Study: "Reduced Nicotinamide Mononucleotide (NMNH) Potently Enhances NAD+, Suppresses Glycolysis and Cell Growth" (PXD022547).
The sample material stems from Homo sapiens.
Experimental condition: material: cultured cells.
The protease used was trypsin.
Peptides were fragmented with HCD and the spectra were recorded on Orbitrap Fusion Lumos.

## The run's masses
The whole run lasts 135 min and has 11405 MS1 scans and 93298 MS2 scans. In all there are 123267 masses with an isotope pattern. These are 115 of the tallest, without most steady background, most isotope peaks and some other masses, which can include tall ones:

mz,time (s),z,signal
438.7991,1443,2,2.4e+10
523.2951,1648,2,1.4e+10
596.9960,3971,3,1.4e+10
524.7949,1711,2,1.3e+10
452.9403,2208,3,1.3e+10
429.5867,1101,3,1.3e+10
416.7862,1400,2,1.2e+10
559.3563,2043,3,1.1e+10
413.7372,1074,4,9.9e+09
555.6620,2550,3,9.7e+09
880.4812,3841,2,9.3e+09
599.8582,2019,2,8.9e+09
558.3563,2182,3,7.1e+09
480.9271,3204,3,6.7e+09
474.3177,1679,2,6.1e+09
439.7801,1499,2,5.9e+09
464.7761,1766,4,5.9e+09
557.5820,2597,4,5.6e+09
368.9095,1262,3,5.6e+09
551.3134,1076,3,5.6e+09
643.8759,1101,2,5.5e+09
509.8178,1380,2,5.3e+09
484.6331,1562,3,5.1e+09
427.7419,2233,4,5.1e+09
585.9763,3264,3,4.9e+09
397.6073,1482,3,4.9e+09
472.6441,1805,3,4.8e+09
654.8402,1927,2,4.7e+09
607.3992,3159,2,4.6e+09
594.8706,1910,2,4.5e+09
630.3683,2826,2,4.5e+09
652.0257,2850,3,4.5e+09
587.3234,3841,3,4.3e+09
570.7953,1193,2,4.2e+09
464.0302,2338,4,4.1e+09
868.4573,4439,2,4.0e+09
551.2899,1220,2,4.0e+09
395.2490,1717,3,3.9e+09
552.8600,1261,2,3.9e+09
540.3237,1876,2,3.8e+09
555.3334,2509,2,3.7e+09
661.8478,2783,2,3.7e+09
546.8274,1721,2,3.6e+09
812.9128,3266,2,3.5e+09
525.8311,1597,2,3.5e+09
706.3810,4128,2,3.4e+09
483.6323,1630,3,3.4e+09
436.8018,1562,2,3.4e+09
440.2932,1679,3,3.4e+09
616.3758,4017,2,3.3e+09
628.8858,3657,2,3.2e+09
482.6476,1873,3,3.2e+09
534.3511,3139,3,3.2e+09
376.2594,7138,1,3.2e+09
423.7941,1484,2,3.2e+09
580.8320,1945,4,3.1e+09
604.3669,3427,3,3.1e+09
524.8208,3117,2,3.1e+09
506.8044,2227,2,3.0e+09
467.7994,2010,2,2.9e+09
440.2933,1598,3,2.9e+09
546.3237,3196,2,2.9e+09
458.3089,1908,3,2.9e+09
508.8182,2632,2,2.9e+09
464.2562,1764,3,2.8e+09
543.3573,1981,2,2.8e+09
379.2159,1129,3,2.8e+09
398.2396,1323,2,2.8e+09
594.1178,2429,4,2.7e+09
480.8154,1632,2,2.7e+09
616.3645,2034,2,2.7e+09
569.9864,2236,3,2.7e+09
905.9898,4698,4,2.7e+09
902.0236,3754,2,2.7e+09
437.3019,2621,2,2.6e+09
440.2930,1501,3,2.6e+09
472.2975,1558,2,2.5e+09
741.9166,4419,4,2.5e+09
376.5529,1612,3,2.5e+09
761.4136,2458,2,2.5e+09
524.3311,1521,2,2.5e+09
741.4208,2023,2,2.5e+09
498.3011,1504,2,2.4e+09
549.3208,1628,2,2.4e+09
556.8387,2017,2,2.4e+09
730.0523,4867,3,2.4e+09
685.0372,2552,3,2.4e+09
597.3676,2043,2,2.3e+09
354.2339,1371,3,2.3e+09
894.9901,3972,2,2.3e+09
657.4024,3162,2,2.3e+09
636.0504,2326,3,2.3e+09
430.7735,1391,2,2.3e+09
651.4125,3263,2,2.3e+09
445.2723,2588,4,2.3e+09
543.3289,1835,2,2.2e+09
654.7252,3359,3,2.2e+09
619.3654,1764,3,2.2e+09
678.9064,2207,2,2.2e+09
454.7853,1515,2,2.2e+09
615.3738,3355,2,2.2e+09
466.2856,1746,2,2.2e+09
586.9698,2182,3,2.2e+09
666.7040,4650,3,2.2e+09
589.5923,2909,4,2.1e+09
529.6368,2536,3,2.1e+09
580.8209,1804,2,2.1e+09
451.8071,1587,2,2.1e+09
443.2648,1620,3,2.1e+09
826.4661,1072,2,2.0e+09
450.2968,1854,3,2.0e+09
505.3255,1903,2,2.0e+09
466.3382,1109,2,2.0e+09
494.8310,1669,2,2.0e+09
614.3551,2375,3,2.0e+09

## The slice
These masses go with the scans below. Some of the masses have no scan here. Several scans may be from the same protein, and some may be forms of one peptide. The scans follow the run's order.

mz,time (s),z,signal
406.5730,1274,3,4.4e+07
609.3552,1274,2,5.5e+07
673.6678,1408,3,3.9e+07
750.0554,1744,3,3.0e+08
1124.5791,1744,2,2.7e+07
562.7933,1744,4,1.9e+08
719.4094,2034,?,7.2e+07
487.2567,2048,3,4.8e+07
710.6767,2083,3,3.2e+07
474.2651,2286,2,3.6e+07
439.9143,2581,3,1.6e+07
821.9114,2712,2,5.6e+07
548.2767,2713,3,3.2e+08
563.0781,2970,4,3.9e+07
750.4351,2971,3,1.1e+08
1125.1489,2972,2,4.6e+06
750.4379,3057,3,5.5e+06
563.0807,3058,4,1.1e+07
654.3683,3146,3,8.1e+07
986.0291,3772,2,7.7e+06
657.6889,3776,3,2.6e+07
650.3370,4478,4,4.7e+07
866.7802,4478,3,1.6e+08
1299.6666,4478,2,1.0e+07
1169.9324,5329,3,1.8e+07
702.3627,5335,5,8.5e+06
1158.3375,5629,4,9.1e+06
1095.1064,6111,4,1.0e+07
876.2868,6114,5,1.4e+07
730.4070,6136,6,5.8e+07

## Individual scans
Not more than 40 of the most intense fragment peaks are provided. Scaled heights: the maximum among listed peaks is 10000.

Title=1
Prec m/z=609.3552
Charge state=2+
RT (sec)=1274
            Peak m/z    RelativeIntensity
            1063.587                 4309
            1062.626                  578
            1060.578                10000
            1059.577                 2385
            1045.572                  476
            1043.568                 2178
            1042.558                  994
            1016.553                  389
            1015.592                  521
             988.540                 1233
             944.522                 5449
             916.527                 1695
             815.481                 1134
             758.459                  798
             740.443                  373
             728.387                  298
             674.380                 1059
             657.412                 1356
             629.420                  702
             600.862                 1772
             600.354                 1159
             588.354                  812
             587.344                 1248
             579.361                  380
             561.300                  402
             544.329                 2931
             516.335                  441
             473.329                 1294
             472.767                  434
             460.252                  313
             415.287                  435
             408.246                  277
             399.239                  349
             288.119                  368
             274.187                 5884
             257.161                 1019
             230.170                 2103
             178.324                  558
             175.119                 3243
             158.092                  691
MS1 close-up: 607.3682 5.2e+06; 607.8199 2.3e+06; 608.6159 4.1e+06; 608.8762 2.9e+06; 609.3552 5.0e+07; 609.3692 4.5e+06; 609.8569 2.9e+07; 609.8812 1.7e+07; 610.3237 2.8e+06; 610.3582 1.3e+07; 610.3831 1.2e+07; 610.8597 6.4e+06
Best hit: (tmt)-KGEITGEVR - 0.85; or K(tmt)GEITGEVR - 0.05
Too few site-determining ions to place the modification firmly.
Protein: Filamin-A (FLNA, P21333) (or a close relative)
Fragment ions under the best match:
175.119 y1
274.187 y2
460.252 y4
561.300 y5
674.380 y6
415.287 b2
544.329 b3
657.412 b4
758.459 b5
815.481 b6
408.246 b6++
944.522 b7
472.767 b7++
158.092 y1-NH3
257.161 y2-NH3
740.443 b5-H2O
399.239 b6-H2O++
516.335 a3
629.420 a4
916.527 a7
600.354 prec-H2O++
288.119 int TGE
230.170 cleaved tag

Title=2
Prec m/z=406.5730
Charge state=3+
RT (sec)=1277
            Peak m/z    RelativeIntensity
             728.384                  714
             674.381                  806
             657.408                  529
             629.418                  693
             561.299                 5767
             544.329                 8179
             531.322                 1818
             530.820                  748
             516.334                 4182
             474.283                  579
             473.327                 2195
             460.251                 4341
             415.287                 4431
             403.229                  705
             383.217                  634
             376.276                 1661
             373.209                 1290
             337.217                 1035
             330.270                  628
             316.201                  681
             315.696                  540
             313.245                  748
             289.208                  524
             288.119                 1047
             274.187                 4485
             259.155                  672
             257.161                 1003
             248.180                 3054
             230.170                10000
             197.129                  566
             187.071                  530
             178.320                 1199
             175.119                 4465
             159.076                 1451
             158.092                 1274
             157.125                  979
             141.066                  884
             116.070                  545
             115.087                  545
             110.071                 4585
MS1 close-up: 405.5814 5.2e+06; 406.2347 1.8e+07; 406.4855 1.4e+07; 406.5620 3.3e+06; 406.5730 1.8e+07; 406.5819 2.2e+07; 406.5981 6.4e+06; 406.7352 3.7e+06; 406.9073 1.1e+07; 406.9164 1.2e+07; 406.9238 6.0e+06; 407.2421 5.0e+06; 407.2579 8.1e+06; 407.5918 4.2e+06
Same neutral mass as scan 1, at another charge and at about the same time. A modification may sit on another residue here, which would move the fragments between the two sites. Shared peaks include scan 1's b2, b3, b4, y1, y2, y4, y5 and y6.
Best hit: K(tmt)GEITGEVR - 0.95
Protein: Filamin-A (FLNA, P21333) (or a close relative)
Fragment ions:
175.119 y1
274.187 y2
403.229 y3
460.251 y4
561.299 y5
674.381 y6
415.287 b2
544.329 b3
657.408 b4
158.092 y1-NH3
257.161 y2-NH3
330.270 a1
516.334 a3
629.418 a4
141.066 int TG-H2O
159.076 int TG
187.071 int GE
288.119 int TGE
230.170 cleaved tag

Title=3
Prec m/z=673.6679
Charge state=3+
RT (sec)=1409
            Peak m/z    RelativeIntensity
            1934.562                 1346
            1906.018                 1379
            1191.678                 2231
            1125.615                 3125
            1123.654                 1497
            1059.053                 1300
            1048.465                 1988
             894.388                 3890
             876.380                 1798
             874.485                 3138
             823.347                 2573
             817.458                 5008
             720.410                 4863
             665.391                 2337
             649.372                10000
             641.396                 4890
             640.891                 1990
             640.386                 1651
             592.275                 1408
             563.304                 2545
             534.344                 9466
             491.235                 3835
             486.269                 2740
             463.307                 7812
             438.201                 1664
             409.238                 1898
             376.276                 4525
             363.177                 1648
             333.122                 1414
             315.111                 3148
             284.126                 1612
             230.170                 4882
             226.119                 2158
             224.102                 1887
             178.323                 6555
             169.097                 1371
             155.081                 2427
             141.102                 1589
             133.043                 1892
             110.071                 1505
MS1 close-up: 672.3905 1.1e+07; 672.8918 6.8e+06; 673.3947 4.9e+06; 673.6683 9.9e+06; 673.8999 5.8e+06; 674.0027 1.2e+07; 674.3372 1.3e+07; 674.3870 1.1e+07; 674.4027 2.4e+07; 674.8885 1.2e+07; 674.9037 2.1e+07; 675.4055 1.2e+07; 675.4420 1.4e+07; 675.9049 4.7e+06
Best hit: ATC(cam)APQHGAPGPGPADASK(tmt) - 0.99
Protein: Filamin-A (FLNA, P21333)
Fragment ions:
376.276 y1
463.307 y2
534.344 y3
649.372 y4
720.410 y5
817.458 y6
409.238 y6++
874.485 y7
486.269 y8++
1125.615 y10
563.304 y10++
333.122 b3
823.347 b8
894.388 b9
1048.465 b11
155.081 b2-H2O
315.111 b3-H2O
876.380 b9-H2O
141.102 int AP-CO
169.097 int AP
226.119 int PQ
284.126 int PAD
363.177 int PQH
438.201 int PGPAD
491.235 int PQHGA
110.071 H immonium
133.043 C(cam) immonium
230.170 cleaved tag

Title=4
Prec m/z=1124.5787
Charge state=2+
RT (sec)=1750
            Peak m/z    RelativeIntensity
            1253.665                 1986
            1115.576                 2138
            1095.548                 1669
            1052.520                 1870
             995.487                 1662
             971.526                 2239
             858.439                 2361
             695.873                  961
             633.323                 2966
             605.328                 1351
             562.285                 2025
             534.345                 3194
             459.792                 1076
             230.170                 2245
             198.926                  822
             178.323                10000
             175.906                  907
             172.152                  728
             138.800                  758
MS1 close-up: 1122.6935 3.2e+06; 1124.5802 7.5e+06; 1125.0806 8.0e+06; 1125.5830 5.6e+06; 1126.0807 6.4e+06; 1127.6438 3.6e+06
Compared with scan 3, the neutral mass is about 229.16 Da heavier. The peaks in common include scan 3's y3. Shifted by that mass: scan 3's b3 to 562.285, b8 to 1052.520.
Best hit: (tmt)-ATC(cam)APQHGAPGPGPADASK(tmt) - 0.90
Protein: Filamin-A (FLNA, P21333)
Fragment ions:
534.345 y3
971.526 y8
1253.665 y12
695.873 y13++
562.285 b3
633.323 b4
858.439 b6
995.487 b7
1052.520 b8
605.328 a4
1115.576 prec-H2O++
230.170 cleaved tag

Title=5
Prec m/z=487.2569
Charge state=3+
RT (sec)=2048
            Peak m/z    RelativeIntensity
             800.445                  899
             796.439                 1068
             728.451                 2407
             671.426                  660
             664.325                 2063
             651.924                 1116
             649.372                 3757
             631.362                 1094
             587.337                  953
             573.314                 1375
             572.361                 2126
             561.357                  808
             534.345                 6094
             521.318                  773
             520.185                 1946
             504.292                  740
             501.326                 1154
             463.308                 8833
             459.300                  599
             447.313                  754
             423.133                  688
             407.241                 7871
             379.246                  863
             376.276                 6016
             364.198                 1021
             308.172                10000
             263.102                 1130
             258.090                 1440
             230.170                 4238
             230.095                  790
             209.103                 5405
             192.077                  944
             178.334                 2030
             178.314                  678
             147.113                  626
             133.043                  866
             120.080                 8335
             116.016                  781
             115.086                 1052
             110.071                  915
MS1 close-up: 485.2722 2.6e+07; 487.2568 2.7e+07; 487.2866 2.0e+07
Best hit: AHVVPC(cam)FDASK(tmt) - 0.99
Protein: Filamin-A (FLNA, P21333)
Fragment ions:
376.276 y1
463.308 y2
534.345 y3
649.372 y4
796.439 y5
209.103 b2
308.172 b3
407.241 b4
504.292 b5
664.325 b6
631.362 y4-H2O
379.246 a4
230.095 int PC(cam)-CO
258.090 int PC(cam)
263.102 int FD
423.133 int C(cam)FD
520.185 int PC(cam)FD
110.071 H immonium
120.080 F immonium
133.043 C(cam) immonium
230.170 cleaved tag

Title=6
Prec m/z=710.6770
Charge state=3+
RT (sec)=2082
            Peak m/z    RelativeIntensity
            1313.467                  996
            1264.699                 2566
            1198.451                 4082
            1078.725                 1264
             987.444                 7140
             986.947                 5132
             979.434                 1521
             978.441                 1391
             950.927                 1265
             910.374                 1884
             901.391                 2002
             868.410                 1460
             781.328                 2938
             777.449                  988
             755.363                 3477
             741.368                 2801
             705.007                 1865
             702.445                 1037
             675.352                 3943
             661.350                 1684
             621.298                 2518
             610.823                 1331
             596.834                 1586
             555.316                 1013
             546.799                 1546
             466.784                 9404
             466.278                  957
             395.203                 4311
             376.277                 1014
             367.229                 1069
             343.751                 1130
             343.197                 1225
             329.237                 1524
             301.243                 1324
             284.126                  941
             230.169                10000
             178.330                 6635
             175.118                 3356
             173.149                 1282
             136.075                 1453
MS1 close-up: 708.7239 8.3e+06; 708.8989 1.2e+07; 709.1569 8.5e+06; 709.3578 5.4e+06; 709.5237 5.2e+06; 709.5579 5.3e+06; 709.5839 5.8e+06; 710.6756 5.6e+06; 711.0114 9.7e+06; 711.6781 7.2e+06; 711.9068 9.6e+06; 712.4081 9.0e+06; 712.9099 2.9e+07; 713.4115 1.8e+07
Best hit: (tmt)-VK(tmt)MDC(cam)QEC(cam)PEGYR - 0.99
Protein: Filamin-A (FLNA, P21333)
Fragment ions:
175.118 y1
395.203 y3
621.298 y5
781.328 y6
910.374 y7
1198.451 y9
1313.467 y10
901.391 y12++
329.237 b1
343.751 b2++
466.784 b4++
546.799 b5++
610.823 b6++
675.352 b7++
755.363 b8++
868.410 b10++
978.441 b12++
301.243 a1
705.007 prec-NH3+++
136.075 Y immonium
230.169 cleaved tag

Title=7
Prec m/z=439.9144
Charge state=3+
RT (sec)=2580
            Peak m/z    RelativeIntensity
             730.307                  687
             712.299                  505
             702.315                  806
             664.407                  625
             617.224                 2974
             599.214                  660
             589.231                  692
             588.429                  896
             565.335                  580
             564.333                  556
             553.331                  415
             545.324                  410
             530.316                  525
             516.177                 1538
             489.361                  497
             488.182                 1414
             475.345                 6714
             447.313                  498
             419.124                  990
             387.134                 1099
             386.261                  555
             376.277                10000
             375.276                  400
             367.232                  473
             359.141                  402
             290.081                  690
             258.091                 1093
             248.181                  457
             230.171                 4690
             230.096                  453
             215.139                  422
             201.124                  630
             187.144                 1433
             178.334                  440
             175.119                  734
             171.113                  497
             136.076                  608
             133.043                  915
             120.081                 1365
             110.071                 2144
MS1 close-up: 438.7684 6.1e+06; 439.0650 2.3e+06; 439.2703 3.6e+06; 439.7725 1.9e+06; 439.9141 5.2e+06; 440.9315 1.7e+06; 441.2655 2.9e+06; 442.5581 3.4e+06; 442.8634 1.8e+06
Best hit: TPC(cam)EEILVK(tmt) - 0.99
Protein: Filamin-A (FLNA, P21333)
Fragment ions:
376.277 y1
475.345 y2
588.429 y3
359.141 b3
488.182 b4
617.224 b5
730.307 b6
599.214 b5-H2O
712.299 b6-H2O
171.113 a2
589.231 a5
702.315 a6
230.096 int PC(cam)-CO
258.091 int PC(cam)
290.081 int C(cam)E
387.134 int PC(cam)E
419.124 int C(cam)EE
516.177 int PC(cam)EE
133.043 C(cam) immonium
230.171 cleaved tag

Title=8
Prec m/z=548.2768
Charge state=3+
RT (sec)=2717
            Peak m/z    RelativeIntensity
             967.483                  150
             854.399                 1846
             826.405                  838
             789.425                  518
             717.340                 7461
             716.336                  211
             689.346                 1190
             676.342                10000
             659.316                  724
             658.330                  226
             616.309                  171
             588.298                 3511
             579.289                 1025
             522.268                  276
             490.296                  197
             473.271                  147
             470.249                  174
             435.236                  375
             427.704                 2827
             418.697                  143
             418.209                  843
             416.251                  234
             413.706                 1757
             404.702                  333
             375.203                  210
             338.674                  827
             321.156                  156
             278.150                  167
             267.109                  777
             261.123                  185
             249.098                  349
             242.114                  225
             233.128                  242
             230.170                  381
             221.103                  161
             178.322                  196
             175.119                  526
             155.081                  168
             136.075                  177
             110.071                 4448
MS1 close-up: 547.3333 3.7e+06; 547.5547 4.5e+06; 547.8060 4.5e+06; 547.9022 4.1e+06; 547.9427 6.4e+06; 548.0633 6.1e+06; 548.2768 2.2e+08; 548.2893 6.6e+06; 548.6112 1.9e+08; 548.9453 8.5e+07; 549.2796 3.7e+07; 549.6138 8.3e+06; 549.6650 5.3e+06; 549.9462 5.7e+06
Best hit: (tmt)-WGDEHIPGSPYR - 0.99
Protein: Filamin-A (FLNA, P21333)
Fragment ions:
175.119 y1
435.236 y3
522.268 y4
579.289 y5
676.342 y6
338.674 y6++
789.425 y7
416.251 b1
473.271 b2
588.298 b3
717.340 b4
854.399 b5
427.704 b5++
967.483 b6
321.156 y2-NH3
418.209 y3-NH3
658.330 y6-H2O
659.316 y6-NH3
418.697 b5-H2O++
689.346 a4
826.405 a5
155.081 int PG
233.128 int PY-CO
242.114 int PGS
249.098 int EH-H2O
261.123 int PY
267.109 int EH
110.071 H immonium
136.075 Y immonium
230.170 cleaved tag

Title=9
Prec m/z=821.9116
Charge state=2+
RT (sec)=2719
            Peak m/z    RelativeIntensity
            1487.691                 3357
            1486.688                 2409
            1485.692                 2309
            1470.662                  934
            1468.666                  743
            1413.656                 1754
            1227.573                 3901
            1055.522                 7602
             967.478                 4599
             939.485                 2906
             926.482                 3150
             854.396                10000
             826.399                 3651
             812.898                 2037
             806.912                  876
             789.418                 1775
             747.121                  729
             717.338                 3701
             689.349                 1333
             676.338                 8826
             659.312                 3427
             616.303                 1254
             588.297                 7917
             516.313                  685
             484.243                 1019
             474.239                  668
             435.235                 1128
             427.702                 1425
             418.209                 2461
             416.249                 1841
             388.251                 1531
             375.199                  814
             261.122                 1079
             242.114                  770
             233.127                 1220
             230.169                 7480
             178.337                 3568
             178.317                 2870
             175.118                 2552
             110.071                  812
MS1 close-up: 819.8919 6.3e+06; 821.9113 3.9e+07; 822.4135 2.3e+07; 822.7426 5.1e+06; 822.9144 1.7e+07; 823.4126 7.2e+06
Same neutral mass as scan 8, in a different charge state and at about the same time. Recurring here: that scan's b3, b4, b5, b6, y1, y3, y6 and y7.
Best hit: (tmt)-WGDEHIPGSPYR - 0.99
Protein: Filamin-A (FLNA, P21333)
Fragment ions:
175.118 y1
435.235 y3
676.338 y6
789.418 y7
926.482 y8
1055.522 y9
1227.573 y11
416.249 b1
588.297 b3
717.338 b4
854.396 b5
967.478 b6
484.243 b6++
418.209 y3-NH3
659.312 y6-NH3
388.251 a1
826.399 a5
939.485 a6
812.898 prec-H2O++
233.127 int PY-CO
242.114 int PGS
261.122 int PY
110.071 H immonium
230.169 cleaved tag

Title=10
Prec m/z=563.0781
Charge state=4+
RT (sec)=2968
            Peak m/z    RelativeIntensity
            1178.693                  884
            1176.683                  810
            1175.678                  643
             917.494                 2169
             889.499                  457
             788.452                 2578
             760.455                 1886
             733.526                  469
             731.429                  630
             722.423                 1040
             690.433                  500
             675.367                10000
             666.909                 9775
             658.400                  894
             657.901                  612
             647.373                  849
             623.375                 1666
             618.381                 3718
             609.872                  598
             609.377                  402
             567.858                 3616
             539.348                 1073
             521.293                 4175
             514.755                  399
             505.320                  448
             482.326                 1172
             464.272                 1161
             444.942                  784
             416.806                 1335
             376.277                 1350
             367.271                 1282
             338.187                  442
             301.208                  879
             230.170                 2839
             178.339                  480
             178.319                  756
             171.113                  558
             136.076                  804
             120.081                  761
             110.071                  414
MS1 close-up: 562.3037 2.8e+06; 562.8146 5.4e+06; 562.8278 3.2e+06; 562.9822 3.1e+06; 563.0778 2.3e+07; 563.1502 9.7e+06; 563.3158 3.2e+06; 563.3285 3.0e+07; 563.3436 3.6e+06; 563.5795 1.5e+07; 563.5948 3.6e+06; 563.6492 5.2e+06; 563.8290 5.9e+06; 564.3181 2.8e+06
Best hit: (tmt)-AYGPGIEPTGNMVK(tmt)K(tmt) - 0.99
Protein: Filamin-A (FLNA, P21333)
Fragment ions:
376.277 y1
367.271 y2++
416.806 y3++
482.326 y4++
539.348 y5++
567.858 y6++
618.381 y7++
666.909 y8++
444.942 y8+++
731.429 y9++
301.208 b1
464.272 b2
521.293 b3
675.367 b5
788.452 b6
917.494 b7
609.377 y7-H2O++
609.872 y7-NH3++
657.901 y8-H2O++
658.400 y8-NH3++
722.423 y9-H2O++
647.373 a5
760.455 a6
889.499 a7
171.113 int GI
136.076 Y immonium
230.170 cleaved tag

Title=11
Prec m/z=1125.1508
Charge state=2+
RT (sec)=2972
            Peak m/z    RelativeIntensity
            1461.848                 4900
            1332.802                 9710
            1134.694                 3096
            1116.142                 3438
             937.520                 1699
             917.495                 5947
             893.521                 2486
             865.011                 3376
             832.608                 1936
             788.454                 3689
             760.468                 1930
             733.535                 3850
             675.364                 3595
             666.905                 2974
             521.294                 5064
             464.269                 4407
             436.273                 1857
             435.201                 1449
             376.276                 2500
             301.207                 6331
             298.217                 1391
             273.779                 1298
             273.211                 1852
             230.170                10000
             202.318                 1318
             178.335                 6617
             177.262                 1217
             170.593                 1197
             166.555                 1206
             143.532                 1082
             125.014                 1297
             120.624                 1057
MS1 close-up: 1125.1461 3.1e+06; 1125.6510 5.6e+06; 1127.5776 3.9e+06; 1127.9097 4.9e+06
The same neutral mass as scan 10, at another charge and at about the same time. Shared peaks include that scan's b1, b2, b3, b5, b6, b7, y1 and y8++.
Best hit: (tmt)-AYGPGIEPTGNMVK(tmt)K(tmt) - 0.99
Protein: Filamin-A (FLNA, P21333)
Fragment ions:
376.276 y1
733.535 y2
832.608 y3
1134.694 y6
1332.802 y8
666.905 y8++
1461.848 y9
865.011 y12++
893.521 y13++
301.207 b1
464.269 b2
521.294 b3
675.364 b5
788.454 b6
917.495 b7
937.520 b14++
273.211 a1
436.273 a2
1116.142 prec-H2O++
230.170 cleaved tag

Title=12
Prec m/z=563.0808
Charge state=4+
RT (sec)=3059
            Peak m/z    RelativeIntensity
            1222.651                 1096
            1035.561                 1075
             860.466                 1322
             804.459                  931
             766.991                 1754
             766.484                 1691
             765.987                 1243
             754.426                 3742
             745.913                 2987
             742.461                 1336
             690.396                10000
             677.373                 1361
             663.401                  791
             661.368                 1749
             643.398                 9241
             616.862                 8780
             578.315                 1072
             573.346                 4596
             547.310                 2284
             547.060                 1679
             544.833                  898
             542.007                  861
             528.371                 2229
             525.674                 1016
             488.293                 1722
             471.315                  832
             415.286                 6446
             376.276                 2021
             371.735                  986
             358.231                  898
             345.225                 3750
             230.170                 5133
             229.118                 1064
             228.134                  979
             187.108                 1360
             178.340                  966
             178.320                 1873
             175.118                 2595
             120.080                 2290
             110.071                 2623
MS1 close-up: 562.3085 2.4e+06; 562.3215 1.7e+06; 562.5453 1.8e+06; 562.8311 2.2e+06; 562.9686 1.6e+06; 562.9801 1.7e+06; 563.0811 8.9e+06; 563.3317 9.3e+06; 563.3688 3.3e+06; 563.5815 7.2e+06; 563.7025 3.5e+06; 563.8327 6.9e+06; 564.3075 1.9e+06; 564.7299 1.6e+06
Best hit: GK(tmt)LDVQFSGLTK(tmt)GDAVR - 0.99
Protein: Filamin-A (FLNA, P21333)
Fragment ions:
175.118 y1
345.225 y3
488.293 y7++
544.833 y8++
573.346 y9++
616.862 y10++
690.396 y11++
754.426 y12++
415.286 b2
528.371 b3
643.398 b4
742.461 b5
371.735 b5++
745.913 y12-NH3++
228.134 int VQ
229.118 int LD
120.080 F immonium
230.170 cleaved tag

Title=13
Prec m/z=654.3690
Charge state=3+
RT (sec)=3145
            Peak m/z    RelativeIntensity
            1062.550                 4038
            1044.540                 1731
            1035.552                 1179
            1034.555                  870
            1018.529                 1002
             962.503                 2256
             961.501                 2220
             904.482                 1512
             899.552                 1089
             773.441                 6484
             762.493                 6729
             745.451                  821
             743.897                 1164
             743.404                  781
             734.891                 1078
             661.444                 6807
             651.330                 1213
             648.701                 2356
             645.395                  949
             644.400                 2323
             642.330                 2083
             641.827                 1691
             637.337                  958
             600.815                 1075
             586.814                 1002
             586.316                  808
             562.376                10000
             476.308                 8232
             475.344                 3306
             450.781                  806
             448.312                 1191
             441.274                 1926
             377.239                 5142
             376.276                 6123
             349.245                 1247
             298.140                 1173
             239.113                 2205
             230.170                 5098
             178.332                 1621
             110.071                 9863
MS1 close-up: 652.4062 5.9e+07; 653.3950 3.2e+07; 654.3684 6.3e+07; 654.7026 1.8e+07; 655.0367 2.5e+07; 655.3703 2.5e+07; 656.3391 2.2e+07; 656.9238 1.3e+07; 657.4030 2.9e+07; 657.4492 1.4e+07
Best hit: (tmt)-FVPAEMGTHTVSVK(tmt) - 0.99
Protein: Filamin-A (FLNA, P21333)
Fragment ions:
376.276 y1
475.344 y2
562.376 y3
661.444 y4
762.493 y5
899.552 y6
743.404 y12++
377.239 b1
476.308 b2
644.400 b4
773.441 b5
904.482 b6
961.501 b7
1062.550 b8
441.274 y6-H2O++
586.316 y9-NH3++
1044.540 b8-H2O
641.827 b10-H2O++
349.245 a1
448.312 a2
1034.555 a8
239.113 int TH
298.140 int PAE
110.071 H immonium
230.170 cleaved tag
586.814 y9-NH3++ 13C
642.330 b10-H2O++ 13C
962.503 b7 13C

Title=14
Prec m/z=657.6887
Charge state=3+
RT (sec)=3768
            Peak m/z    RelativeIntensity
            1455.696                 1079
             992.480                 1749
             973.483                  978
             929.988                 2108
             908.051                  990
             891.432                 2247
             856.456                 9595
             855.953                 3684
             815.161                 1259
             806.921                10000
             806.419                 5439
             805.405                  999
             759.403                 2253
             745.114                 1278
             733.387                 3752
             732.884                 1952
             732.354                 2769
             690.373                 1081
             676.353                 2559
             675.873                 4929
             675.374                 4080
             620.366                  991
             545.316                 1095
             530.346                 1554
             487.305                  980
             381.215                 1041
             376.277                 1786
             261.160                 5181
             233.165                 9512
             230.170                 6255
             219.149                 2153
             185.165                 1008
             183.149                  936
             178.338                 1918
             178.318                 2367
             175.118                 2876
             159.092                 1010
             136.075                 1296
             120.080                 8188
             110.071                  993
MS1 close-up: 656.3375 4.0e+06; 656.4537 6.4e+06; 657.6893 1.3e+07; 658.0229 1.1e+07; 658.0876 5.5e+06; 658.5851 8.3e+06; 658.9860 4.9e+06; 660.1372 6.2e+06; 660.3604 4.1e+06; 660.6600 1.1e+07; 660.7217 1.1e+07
Best hit: LFVFDK(tmt)TSQSWVER - 0.99
Protein: Ran-binding protein 3 (RANBP3, Q9H6Z4)
Fragment ions:
175.118 y1
891.432 y7
992.480 y8
675.374 y9++
732.884 y10++
806.419 y11++
855.953 y12++
261.160 b2
233.165 a2
120.080 F immonium
159.092 W immonium
230.170 cleaved tag
675.873 y9++ 13C
806.921 y11++ 13C

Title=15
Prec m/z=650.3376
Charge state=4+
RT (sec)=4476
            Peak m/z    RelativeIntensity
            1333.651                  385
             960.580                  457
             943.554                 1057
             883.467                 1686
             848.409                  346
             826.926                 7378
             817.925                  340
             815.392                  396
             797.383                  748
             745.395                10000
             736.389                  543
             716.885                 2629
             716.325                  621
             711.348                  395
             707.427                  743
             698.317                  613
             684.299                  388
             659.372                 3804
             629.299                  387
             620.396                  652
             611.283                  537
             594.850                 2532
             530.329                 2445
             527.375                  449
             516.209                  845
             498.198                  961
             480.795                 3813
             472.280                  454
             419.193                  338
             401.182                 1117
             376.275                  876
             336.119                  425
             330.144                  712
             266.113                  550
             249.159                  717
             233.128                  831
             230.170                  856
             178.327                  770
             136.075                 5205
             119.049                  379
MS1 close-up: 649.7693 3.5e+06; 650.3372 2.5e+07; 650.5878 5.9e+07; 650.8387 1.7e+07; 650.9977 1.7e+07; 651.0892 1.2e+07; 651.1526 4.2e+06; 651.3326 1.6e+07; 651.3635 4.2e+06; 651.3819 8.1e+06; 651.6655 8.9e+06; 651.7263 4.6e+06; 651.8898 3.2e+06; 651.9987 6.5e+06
Best hit: EGPYSISVLYGDEEVPRSPFK(tmt) - 0.99
Protein: Filamin-A (FLNA, P21333)
Fragment ions:
376.275 y1
620.396 y3
707.427 y4
960.580 y6
480.795 y6++
530.329 y7++
594.850 y8++
659.372 y9++
716.885 y10++
745.395 y11++
826.926 y12++
883.467 y13++
943.554 y6-NH3
472.280 y6-NH3++
736.389 y11-H2O++
817.925 y12-H2O++
266.113 b3-H2O
516.209 b5-H2O
716.325 b7-H2O
815.392 b8-H2O
336.119 int YGD
136.075 Y immonium
230.170 cleaved tag

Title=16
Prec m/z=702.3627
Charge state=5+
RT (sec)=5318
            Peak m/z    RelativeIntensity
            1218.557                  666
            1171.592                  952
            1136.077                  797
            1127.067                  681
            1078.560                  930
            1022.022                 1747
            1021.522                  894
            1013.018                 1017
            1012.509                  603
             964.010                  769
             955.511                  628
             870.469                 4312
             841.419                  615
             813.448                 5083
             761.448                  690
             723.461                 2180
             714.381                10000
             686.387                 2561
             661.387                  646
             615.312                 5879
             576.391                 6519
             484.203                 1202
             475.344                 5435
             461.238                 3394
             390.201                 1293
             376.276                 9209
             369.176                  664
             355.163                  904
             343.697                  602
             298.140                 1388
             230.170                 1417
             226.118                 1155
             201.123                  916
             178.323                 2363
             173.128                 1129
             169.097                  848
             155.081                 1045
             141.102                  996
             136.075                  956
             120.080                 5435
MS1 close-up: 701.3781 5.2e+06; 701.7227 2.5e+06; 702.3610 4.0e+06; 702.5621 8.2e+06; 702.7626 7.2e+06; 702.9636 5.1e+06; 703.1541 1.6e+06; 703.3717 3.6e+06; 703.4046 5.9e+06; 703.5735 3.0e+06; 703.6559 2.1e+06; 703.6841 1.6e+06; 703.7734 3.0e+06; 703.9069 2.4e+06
Best hit: (tmt)-C(cam)APGVVGPAEADIDFDIIRNDNDTFTVK(tmt) - 0.90
Protein: Filamin-A (FLNA, P21333)
Fragment ions:
376.276 y1
475.344 y2
576.391 y3
723.461 y4
964.010 y14++
1021.522 y15++
390.201 b1
461.238 b2
615.312 b4
714.381 b5
813.448 b6
870.469 b7
1012.509 y15-H2O++
1013.018 y15-NH3++
1127.067 y17-NH3++
686.387 a5
141.102 int AP-CO
155.081 int PG
169.097 int AP
173.128 int TV-CO
201.123 int TV
226.118 int APG
298.140 int PAE
355.163 int GPAE
369.176 int PAEA
484.203 int PAEAD
120.080 F immonium
230.170 cleaved tag
1022.022 y15++ 13C

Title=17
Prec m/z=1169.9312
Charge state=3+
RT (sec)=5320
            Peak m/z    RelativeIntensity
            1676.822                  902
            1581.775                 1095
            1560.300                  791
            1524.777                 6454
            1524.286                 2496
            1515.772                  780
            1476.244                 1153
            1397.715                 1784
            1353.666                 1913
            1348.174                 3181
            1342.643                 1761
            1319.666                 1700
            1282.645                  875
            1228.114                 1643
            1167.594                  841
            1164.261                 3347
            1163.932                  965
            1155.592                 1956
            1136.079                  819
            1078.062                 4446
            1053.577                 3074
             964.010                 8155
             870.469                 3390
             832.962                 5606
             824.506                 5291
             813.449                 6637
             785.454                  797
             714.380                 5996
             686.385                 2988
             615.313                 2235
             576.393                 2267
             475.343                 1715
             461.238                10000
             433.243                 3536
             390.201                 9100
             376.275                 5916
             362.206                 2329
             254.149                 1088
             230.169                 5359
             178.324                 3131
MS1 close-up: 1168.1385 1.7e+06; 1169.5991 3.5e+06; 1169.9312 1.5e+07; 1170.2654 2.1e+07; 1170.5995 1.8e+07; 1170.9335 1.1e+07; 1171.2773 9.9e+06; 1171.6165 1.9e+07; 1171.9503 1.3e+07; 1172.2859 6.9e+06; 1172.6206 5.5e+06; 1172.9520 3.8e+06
The same neutral mass as scan 16, in a different charge state and at about the same time. The peaks in common include that scan's b4, b5, b6, b7, y1, y2, y3 and y14++.
Best hit: (tmt)-C(cam)APGVVGPAEADIDFDIIRNDNDTFTVK(tmt) - 0.99
Protein: Filamin-A (FLNA, P21333)
Fragment ions:
376.275 y1
475.343 y2
576.393 y3
824.506 y5
1053.577 y7
1282.645 y9
832.962 y12++
964.010 y14++
1078.062 y16++
1319.666 y21++
1348.174 y22++
1397.715 y23++
1524.286 y26++
390.201 b1
461.238 b2
615.313 b4
714.380 b5
813.449 b6
870.469 b7
1167.594 b10
1353.666 b12
1581.775 b14
1228.114 b21++
1342.643 b23++
1515.772 y26-NH3++
362.206 a1
433.243 a2
686.385 a5
785.454 a6
1163.932 prec-H2O+++
1164.261 prec-NH3+++
254.149 int PGV
230.169 cleaved tag
1524.777 y26++ 13C

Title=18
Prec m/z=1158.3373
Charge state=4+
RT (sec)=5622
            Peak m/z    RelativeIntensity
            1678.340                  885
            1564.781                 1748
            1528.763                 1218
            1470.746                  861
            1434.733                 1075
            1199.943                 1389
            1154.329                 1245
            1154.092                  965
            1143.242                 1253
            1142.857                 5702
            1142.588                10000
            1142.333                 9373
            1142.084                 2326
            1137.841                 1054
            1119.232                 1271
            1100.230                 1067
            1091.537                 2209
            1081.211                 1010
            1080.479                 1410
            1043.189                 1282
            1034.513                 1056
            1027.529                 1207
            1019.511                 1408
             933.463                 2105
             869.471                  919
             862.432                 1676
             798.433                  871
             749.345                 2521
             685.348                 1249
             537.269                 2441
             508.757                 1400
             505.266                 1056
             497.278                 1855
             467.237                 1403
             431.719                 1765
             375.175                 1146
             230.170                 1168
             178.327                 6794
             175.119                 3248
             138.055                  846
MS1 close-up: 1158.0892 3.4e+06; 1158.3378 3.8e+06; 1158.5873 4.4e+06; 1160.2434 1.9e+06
Best hit: no peptide assigned

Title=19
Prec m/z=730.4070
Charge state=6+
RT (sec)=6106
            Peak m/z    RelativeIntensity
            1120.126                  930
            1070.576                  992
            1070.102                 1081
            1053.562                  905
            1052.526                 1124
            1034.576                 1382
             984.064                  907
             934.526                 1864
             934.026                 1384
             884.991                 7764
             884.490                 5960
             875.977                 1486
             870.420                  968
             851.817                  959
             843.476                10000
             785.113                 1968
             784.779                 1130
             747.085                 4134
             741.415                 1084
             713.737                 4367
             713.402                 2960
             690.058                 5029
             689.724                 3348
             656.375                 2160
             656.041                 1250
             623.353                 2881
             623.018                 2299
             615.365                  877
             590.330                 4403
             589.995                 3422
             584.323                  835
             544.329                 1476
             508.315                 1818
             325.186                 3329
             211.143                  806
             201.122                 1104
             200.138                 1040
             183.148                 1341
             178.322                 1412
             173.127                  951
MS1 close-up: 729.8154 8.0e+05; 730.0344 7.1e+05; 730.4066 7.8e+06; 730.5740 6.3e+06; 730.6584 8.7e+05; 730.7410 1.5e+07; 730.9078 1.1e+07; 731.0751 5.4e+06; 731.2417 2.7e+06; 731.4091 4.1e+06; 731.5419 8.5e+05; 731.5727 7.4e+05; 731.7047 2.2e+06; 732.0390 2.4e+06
Best hit: (tmt)-VGSAADIPINISETDLSLLTATVVPPSGREEPC(cam)LLK(tmt)R - 0.90
Protein: Filamin-A (FLNA, P21333)
Fragment ions:
508.315 y6++
884.490 y13++
589.995 y13+++
934.026 y14++
623.018 y14+++
656.041 y15+++
689.724 y16+++
713.402 y17+++
1120.126 y18++
747.085 y18+++
784.779 y19+++
544.329 b4
615.365 b5
843.476 b7
875.977 y13-NH3++
173.127 int IS-CO
183.148 int IP-CO
201.122 int IS
211.143 int IP
325.186 int PIN
590.330 y13+++ 13C
623.353 y14+++ 13C
656.375 y15+++ 13C
690.058 y16+++ 13C
713.737 y17+++ 13C
785.113 y19+++ 13C
884.991 y13++ 13C
934.526 y14++ 13C

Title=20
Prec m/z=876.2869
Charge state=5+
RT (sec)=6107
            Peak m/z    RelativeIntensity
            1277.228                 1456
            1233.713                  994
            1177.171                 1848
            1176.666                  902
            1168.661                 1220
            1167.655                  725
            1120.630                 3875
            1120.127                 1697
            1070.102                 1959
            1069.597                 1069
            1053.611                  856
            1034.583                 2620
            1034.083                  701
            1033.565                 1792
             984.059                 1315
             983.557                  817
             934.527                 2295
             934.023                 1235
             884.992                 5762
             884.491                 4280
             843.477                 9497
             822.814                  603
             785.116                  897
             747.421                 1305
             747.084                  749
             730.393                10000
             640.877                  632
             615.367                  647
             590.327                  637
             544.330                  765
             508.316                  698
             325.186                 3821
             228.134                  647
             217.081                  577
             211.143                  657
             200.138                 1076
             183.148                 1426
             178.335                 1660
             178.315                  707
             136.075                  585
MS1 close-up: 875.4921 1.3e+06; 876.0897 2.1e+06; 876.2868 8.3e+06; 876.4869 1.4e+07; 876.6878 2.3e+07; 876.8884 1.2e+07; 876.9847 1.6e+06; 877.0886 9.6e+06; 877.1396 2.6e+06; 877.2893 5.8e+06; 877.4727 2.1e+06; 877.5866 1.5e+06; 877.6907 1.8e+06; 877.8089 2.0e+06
The same neutral mass as scan 19, in a different charge state and at about the same time. The peaks in common include scan 19's b4, b5, b7, y6++, y13++, y14++, y18++ and y18+++.
Best hit: (tmt)-VGSAADIPINISETDLSLLTATVVPPSGREEPC(cam)LLK(tmt)R - 0.90
Protein: Filamin-A (FLNA, P21333)
Fragment ions:
508.316 y6++
884.491 y13++
934.023 y14++
983.557 y15++
1034.083 y16++
1069.597 y17++
1120.127 y18++
747.084 y18+++
1176.666 y19++
544.330 b4
615.367 b5
730.393 b6
843.477 b7
1053.611 b9
1167.655 b10
183.148 int IP-CO
200.138 int IN-CO
211.143 int IP
217.081 int SE
228.134 int IN
325.186 int PIN
747.421 y18+++ 13C
884.992 y13++ 13C
934.527 y14++ 13C
984.059 y15++ 13C
1070.102 y17++ 13C
1120.630 y18++ 13C
1177.171 y19++ 13C

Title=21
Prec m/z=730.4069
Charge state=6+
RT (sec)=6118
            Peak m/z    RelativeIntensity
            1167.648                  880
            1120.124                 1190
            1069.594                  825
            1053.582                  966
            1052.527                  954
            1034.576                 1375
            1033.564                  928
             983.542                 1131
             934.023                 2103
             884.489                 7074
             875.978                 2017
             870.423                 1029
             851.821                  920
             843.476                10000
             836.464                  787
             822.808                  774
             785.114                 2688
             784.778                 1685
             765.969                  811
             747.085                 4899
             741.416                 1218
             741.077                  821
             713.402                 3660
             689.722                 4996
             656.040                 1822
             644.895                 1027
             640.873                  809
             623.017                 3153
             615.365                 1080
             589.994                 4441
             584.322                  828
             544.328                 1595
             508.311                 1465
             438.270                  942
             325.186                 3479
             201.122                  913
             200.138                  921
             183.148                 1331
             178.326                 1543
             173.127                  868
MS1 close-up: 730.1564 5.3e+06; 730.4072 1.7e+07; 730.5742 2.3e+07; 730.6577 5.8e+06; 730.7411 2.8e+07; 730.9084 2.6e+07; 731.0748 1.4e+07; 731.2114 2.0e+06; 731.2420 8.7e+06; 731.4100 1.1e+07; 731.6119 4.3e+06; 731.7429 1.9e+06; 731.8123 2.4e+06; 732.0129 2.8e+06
Same neutral mass as scan 20, in a different charge state and at about the same time. Recurring here: that scan's b5, b7, b10, y13++, y14++, y17++, y18++ and y18+++.
Best hit: (tmt)-VGSAADIPINISETDLSLLTATVVPPSGREEPC(cam)LLK(tmt)R - 0.90
Protein: Filamin-A (FLNA, P21333)
Fragment ions:
884.489 y13++
589.994 y13+++
934.023 y14++
623.017 y14+++
656.040 y15+++
689.722 y16+++
1069.594 y17++
713.402 y17+++
1120.124 y18++
747.085 y18+++
784.778 y19+++
544.328 b4
615.365 b5
843.476 b7
1167.648 b10
875.978 y13-NH3++
173.127 int IS-CO
201.122 int IS
325.186 int PIN
438.270 int IPIN
785.114 y19+++ 13C

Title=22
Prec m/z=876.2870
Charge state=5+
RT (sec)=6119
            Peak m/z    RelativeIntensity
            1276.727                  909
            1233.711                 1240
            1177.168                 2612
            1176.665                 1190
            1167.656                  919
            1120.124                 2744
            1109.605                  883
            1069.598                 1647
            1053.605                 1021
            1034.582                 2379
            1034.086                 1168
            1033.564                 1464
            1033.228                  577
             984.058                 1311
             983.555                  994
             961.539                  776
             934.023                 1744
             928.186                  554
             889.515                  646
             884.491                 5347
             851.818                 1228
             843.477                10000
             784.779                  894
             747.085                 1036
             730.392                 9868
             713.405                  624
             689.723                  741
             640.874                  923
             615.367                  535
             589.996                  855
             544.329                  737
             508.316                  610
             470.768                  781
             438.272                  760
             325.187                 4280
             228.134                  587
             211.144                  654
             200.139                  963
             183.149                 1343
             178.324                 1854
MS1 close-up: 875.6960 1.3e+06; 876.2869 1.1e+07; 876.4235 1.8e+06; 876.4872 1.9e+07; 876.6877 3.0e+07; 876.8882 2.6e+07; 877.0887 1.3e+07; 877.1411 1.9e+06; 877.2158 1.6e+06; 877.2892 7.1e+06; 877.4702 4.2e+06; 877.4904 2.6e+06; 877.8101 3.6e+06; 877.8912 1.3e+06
The same neutral mass as scan 19, at another charge and at about the same time. Shared peaks include scan 19's y13++, y13+++, y14++, y16+++, y17+++, y18++, y18+++ and y19+++.
Best hit: (tmt)-VGSAADIPINISETDLSLLTATVVPPSGREEPC(cam)LLK(tmt)R - 0.90
Protein: Filamin-A (FLNA, P21333)
Fragment ions:
508.316 y6++
884.491 y13++
589.996 y13+++
934.023 y14++
983.555 y15++
1034.086 y16++
689.723 y16+++
1069.598 y17++
713.405 y17+++
1120.124 y18++
747.085 y18+++
1176.665 y19++
784.779 y19+++
1276.727 y21++
1033.228 y26+++
544.329 b4
615.367 b5
730.392 b6
843.477 b7
1053.605 b9
1167.656 b10
183.149 int IP-CO
200.139 int IN-CO
211.144 int IP
228.134 int IN
325.187 int PIN
438.272 int IPIN
984.058 y15++ 13C
1033.564 y26+++ 13C
1034.582 y16++ 13C
1177.168 y19++ 13C

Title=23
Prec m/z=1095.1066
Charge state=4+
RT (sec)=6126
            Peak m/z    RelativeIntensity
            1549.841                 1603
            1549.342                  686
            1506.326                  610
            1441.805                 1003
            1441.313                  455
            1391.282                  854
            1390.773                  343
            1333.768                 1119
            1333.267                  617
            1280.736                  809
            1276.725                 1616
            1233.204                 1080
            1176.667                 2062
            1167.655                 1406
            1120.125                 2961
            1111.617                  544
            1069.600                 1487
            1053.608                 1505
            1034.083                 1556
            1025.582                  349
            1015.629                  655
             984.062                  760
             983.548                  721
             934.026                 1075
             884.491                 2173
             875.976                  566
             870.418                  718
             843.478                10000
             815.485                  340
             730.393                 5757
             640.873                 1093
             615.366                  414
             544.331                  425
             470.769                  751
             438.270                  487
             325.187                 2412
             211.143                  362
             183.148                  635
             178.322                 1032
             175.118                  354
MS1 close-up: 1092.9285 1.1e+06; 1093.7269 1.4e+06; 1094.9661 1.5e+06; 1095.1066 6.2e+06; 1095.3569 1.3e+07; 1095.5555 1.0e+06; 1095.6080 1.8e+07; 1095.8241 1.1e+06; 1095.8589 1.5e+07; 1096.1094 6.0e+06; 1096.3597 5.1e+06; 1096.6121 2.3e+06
Same neutral mass as scan 21, at another charge and at about the same time. Shared peaks include scan 21's b4, b5, b7, b10, y13++, y14++, y17++ and y18++.
Best hit: (tmt)-VGSAADIPINISETDLSLLTATVVPPSGREEPC(cam)LLK(tmt)R - 0.99
Protein: Filamin-A (FLNA, P21333)
Fragment ions:
175.118 y1
1015.629 y6
884.491 y13++
934.026 y14++
1034.083 y16++
1069.600 y17++
1120.125 y18++
1176.667 y19++
1233.204 y20++
1276.725 y21++
1333.267 y22++
1390.773 y23++
1441.313 y24++
1549.342 y26++
544.331 b4
615.366 b5
730.393 b6
843.478 b7
1053.608 b9
1167.655 b10
1280.736 b11
875.976 y13-NH3++
1111.617 y18-NH3++
815.485 a7
183.148 int IP-CO
211.143 int IP
325.187 int PIN
438.270 int IPIN
1333.768 y22++ 13C
1391.282 y23++ 13C
1441.805 y24++ 13C
1549.841 y26++ 13C

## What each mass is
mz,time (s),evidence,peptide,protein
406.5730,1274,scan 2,K(tmt)GEITGEVR,FLNA (or a close relative)
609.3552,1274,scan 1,(tmt)-KGEITGEVR (site uncertain),FLNA (or a close relative)
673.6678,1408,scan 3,ATC(cam)APQHGAPGPGPADASK(tmt),FLNA
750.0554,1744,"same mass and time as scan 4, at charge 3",(tmt)-ATC(cam)APQHGAPGPGPADASK(tmt),FLNA
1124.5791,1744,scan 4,(tmt)-ATC(cam)APQHGAPGPGPADASK(tmt),FLNA
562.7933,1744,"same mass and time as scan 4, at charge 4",(tmt)-ATC(cam)APQHGAPGPGPADASK(tmt),FLNA
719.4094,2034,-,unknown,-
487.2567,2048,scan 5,AHVVPC(cam)FDASK(tmt),FLNA
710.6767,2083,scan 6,(tmt)-VK(tmt)MDC(cam)QEC(cam)PEGYR,FLNA
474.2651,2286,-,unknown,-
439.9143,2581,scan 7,TPC(cam)EEILVK(tmt),FLNA
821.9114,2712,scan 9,(tmt)-WGDEHIPGSPYR,FLNA
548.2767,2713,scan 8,(tmt)-WGDEHIPGSPYR,FLNA
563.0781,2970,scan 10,(tmt)-AYGPGIEPTGNMVK(tmt)K(tmt),FLNA
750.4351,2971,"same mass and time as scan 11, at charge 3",(tmt)-AYGPGIEPTGNMVK(tmt)K(tmt),FLNA
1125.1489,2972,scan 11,(tmt)-AYGPGIEPTGNMVK(tmt)K(tmt),FLNA
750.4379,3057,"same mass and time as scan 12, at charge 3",GK(tmt)LDVQFSGLTK(tmt)GDAVR,FLNA
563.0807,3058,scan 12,GK(tmt)LDVQFSGLTK(tmt)GDAVR,FLNA
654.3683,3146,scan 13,(tmt)-FVPAEMGTHTVSVK(tmt),FLNA
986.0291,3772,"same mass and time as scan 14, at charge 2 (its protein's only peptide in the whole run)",LFVFDK(tmt)TSQSWVER,RANBP3 (rests on one peptide)
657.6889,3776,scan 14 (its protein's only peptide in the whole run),LFVFDK(tmt)TSQSWVER,RANBP3 (rests on one peptide)
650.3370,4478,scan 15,EGPYSISVLYGDEEVPRSPFK(tmt),FLNA
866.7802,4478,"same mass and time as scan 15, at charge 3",EGPYSISVLYGDEEVPRSPFK(tmt),FLNA
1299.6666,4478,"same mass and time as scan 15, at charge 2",EGPYSISVLYGDEEVPRSPFK(tmt),FLNA
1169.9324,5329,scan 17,(tmt)-C(cam)APGVVGPAEADIDFDIIRNDNDTFTVK(tmt),FLNA
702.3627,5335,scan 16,(tmt)-C(cam)APGVVGPAEADIDFDIIRNDNDTFTVK(tmt),FLNA
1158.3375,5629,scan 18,unknown,-
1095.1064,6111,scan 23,(tmt)-VGSAADIPINISETDLSLLTATVVPPSGREEPC(cam)LLK(tmt)R,FLNA
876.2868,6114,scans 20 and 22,(tmt)-VGSAADIPINISETDLSLLTATVVPPSGREEPC(cam)LLK(tmt)R,FLNA
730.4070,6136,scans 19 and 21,(tmt)-VGSAADIPINISETDLSLLTATVVPPSGREEPC(cam)LLK(tmt)R,FLNA

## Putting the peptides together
- Scans 1, 2, 3, 4, 5, 6, 7, 8, 9, 10, 11, 12, 13, 15, 16, 17, 19, 20, 21, 22 and 23: 12 peptides of Filamin-A (FLNA, P21333). These scans cover residues 286-300, 810-837, 905-921, 1152-1162, 1516-1536, 1801-1809, 1965-2001, 2202-2215, 2472-2484, 2541-2559, 2599-2607 and 2632-2643 of its 2647 residues. 1 of the peptides could also come from a close relative.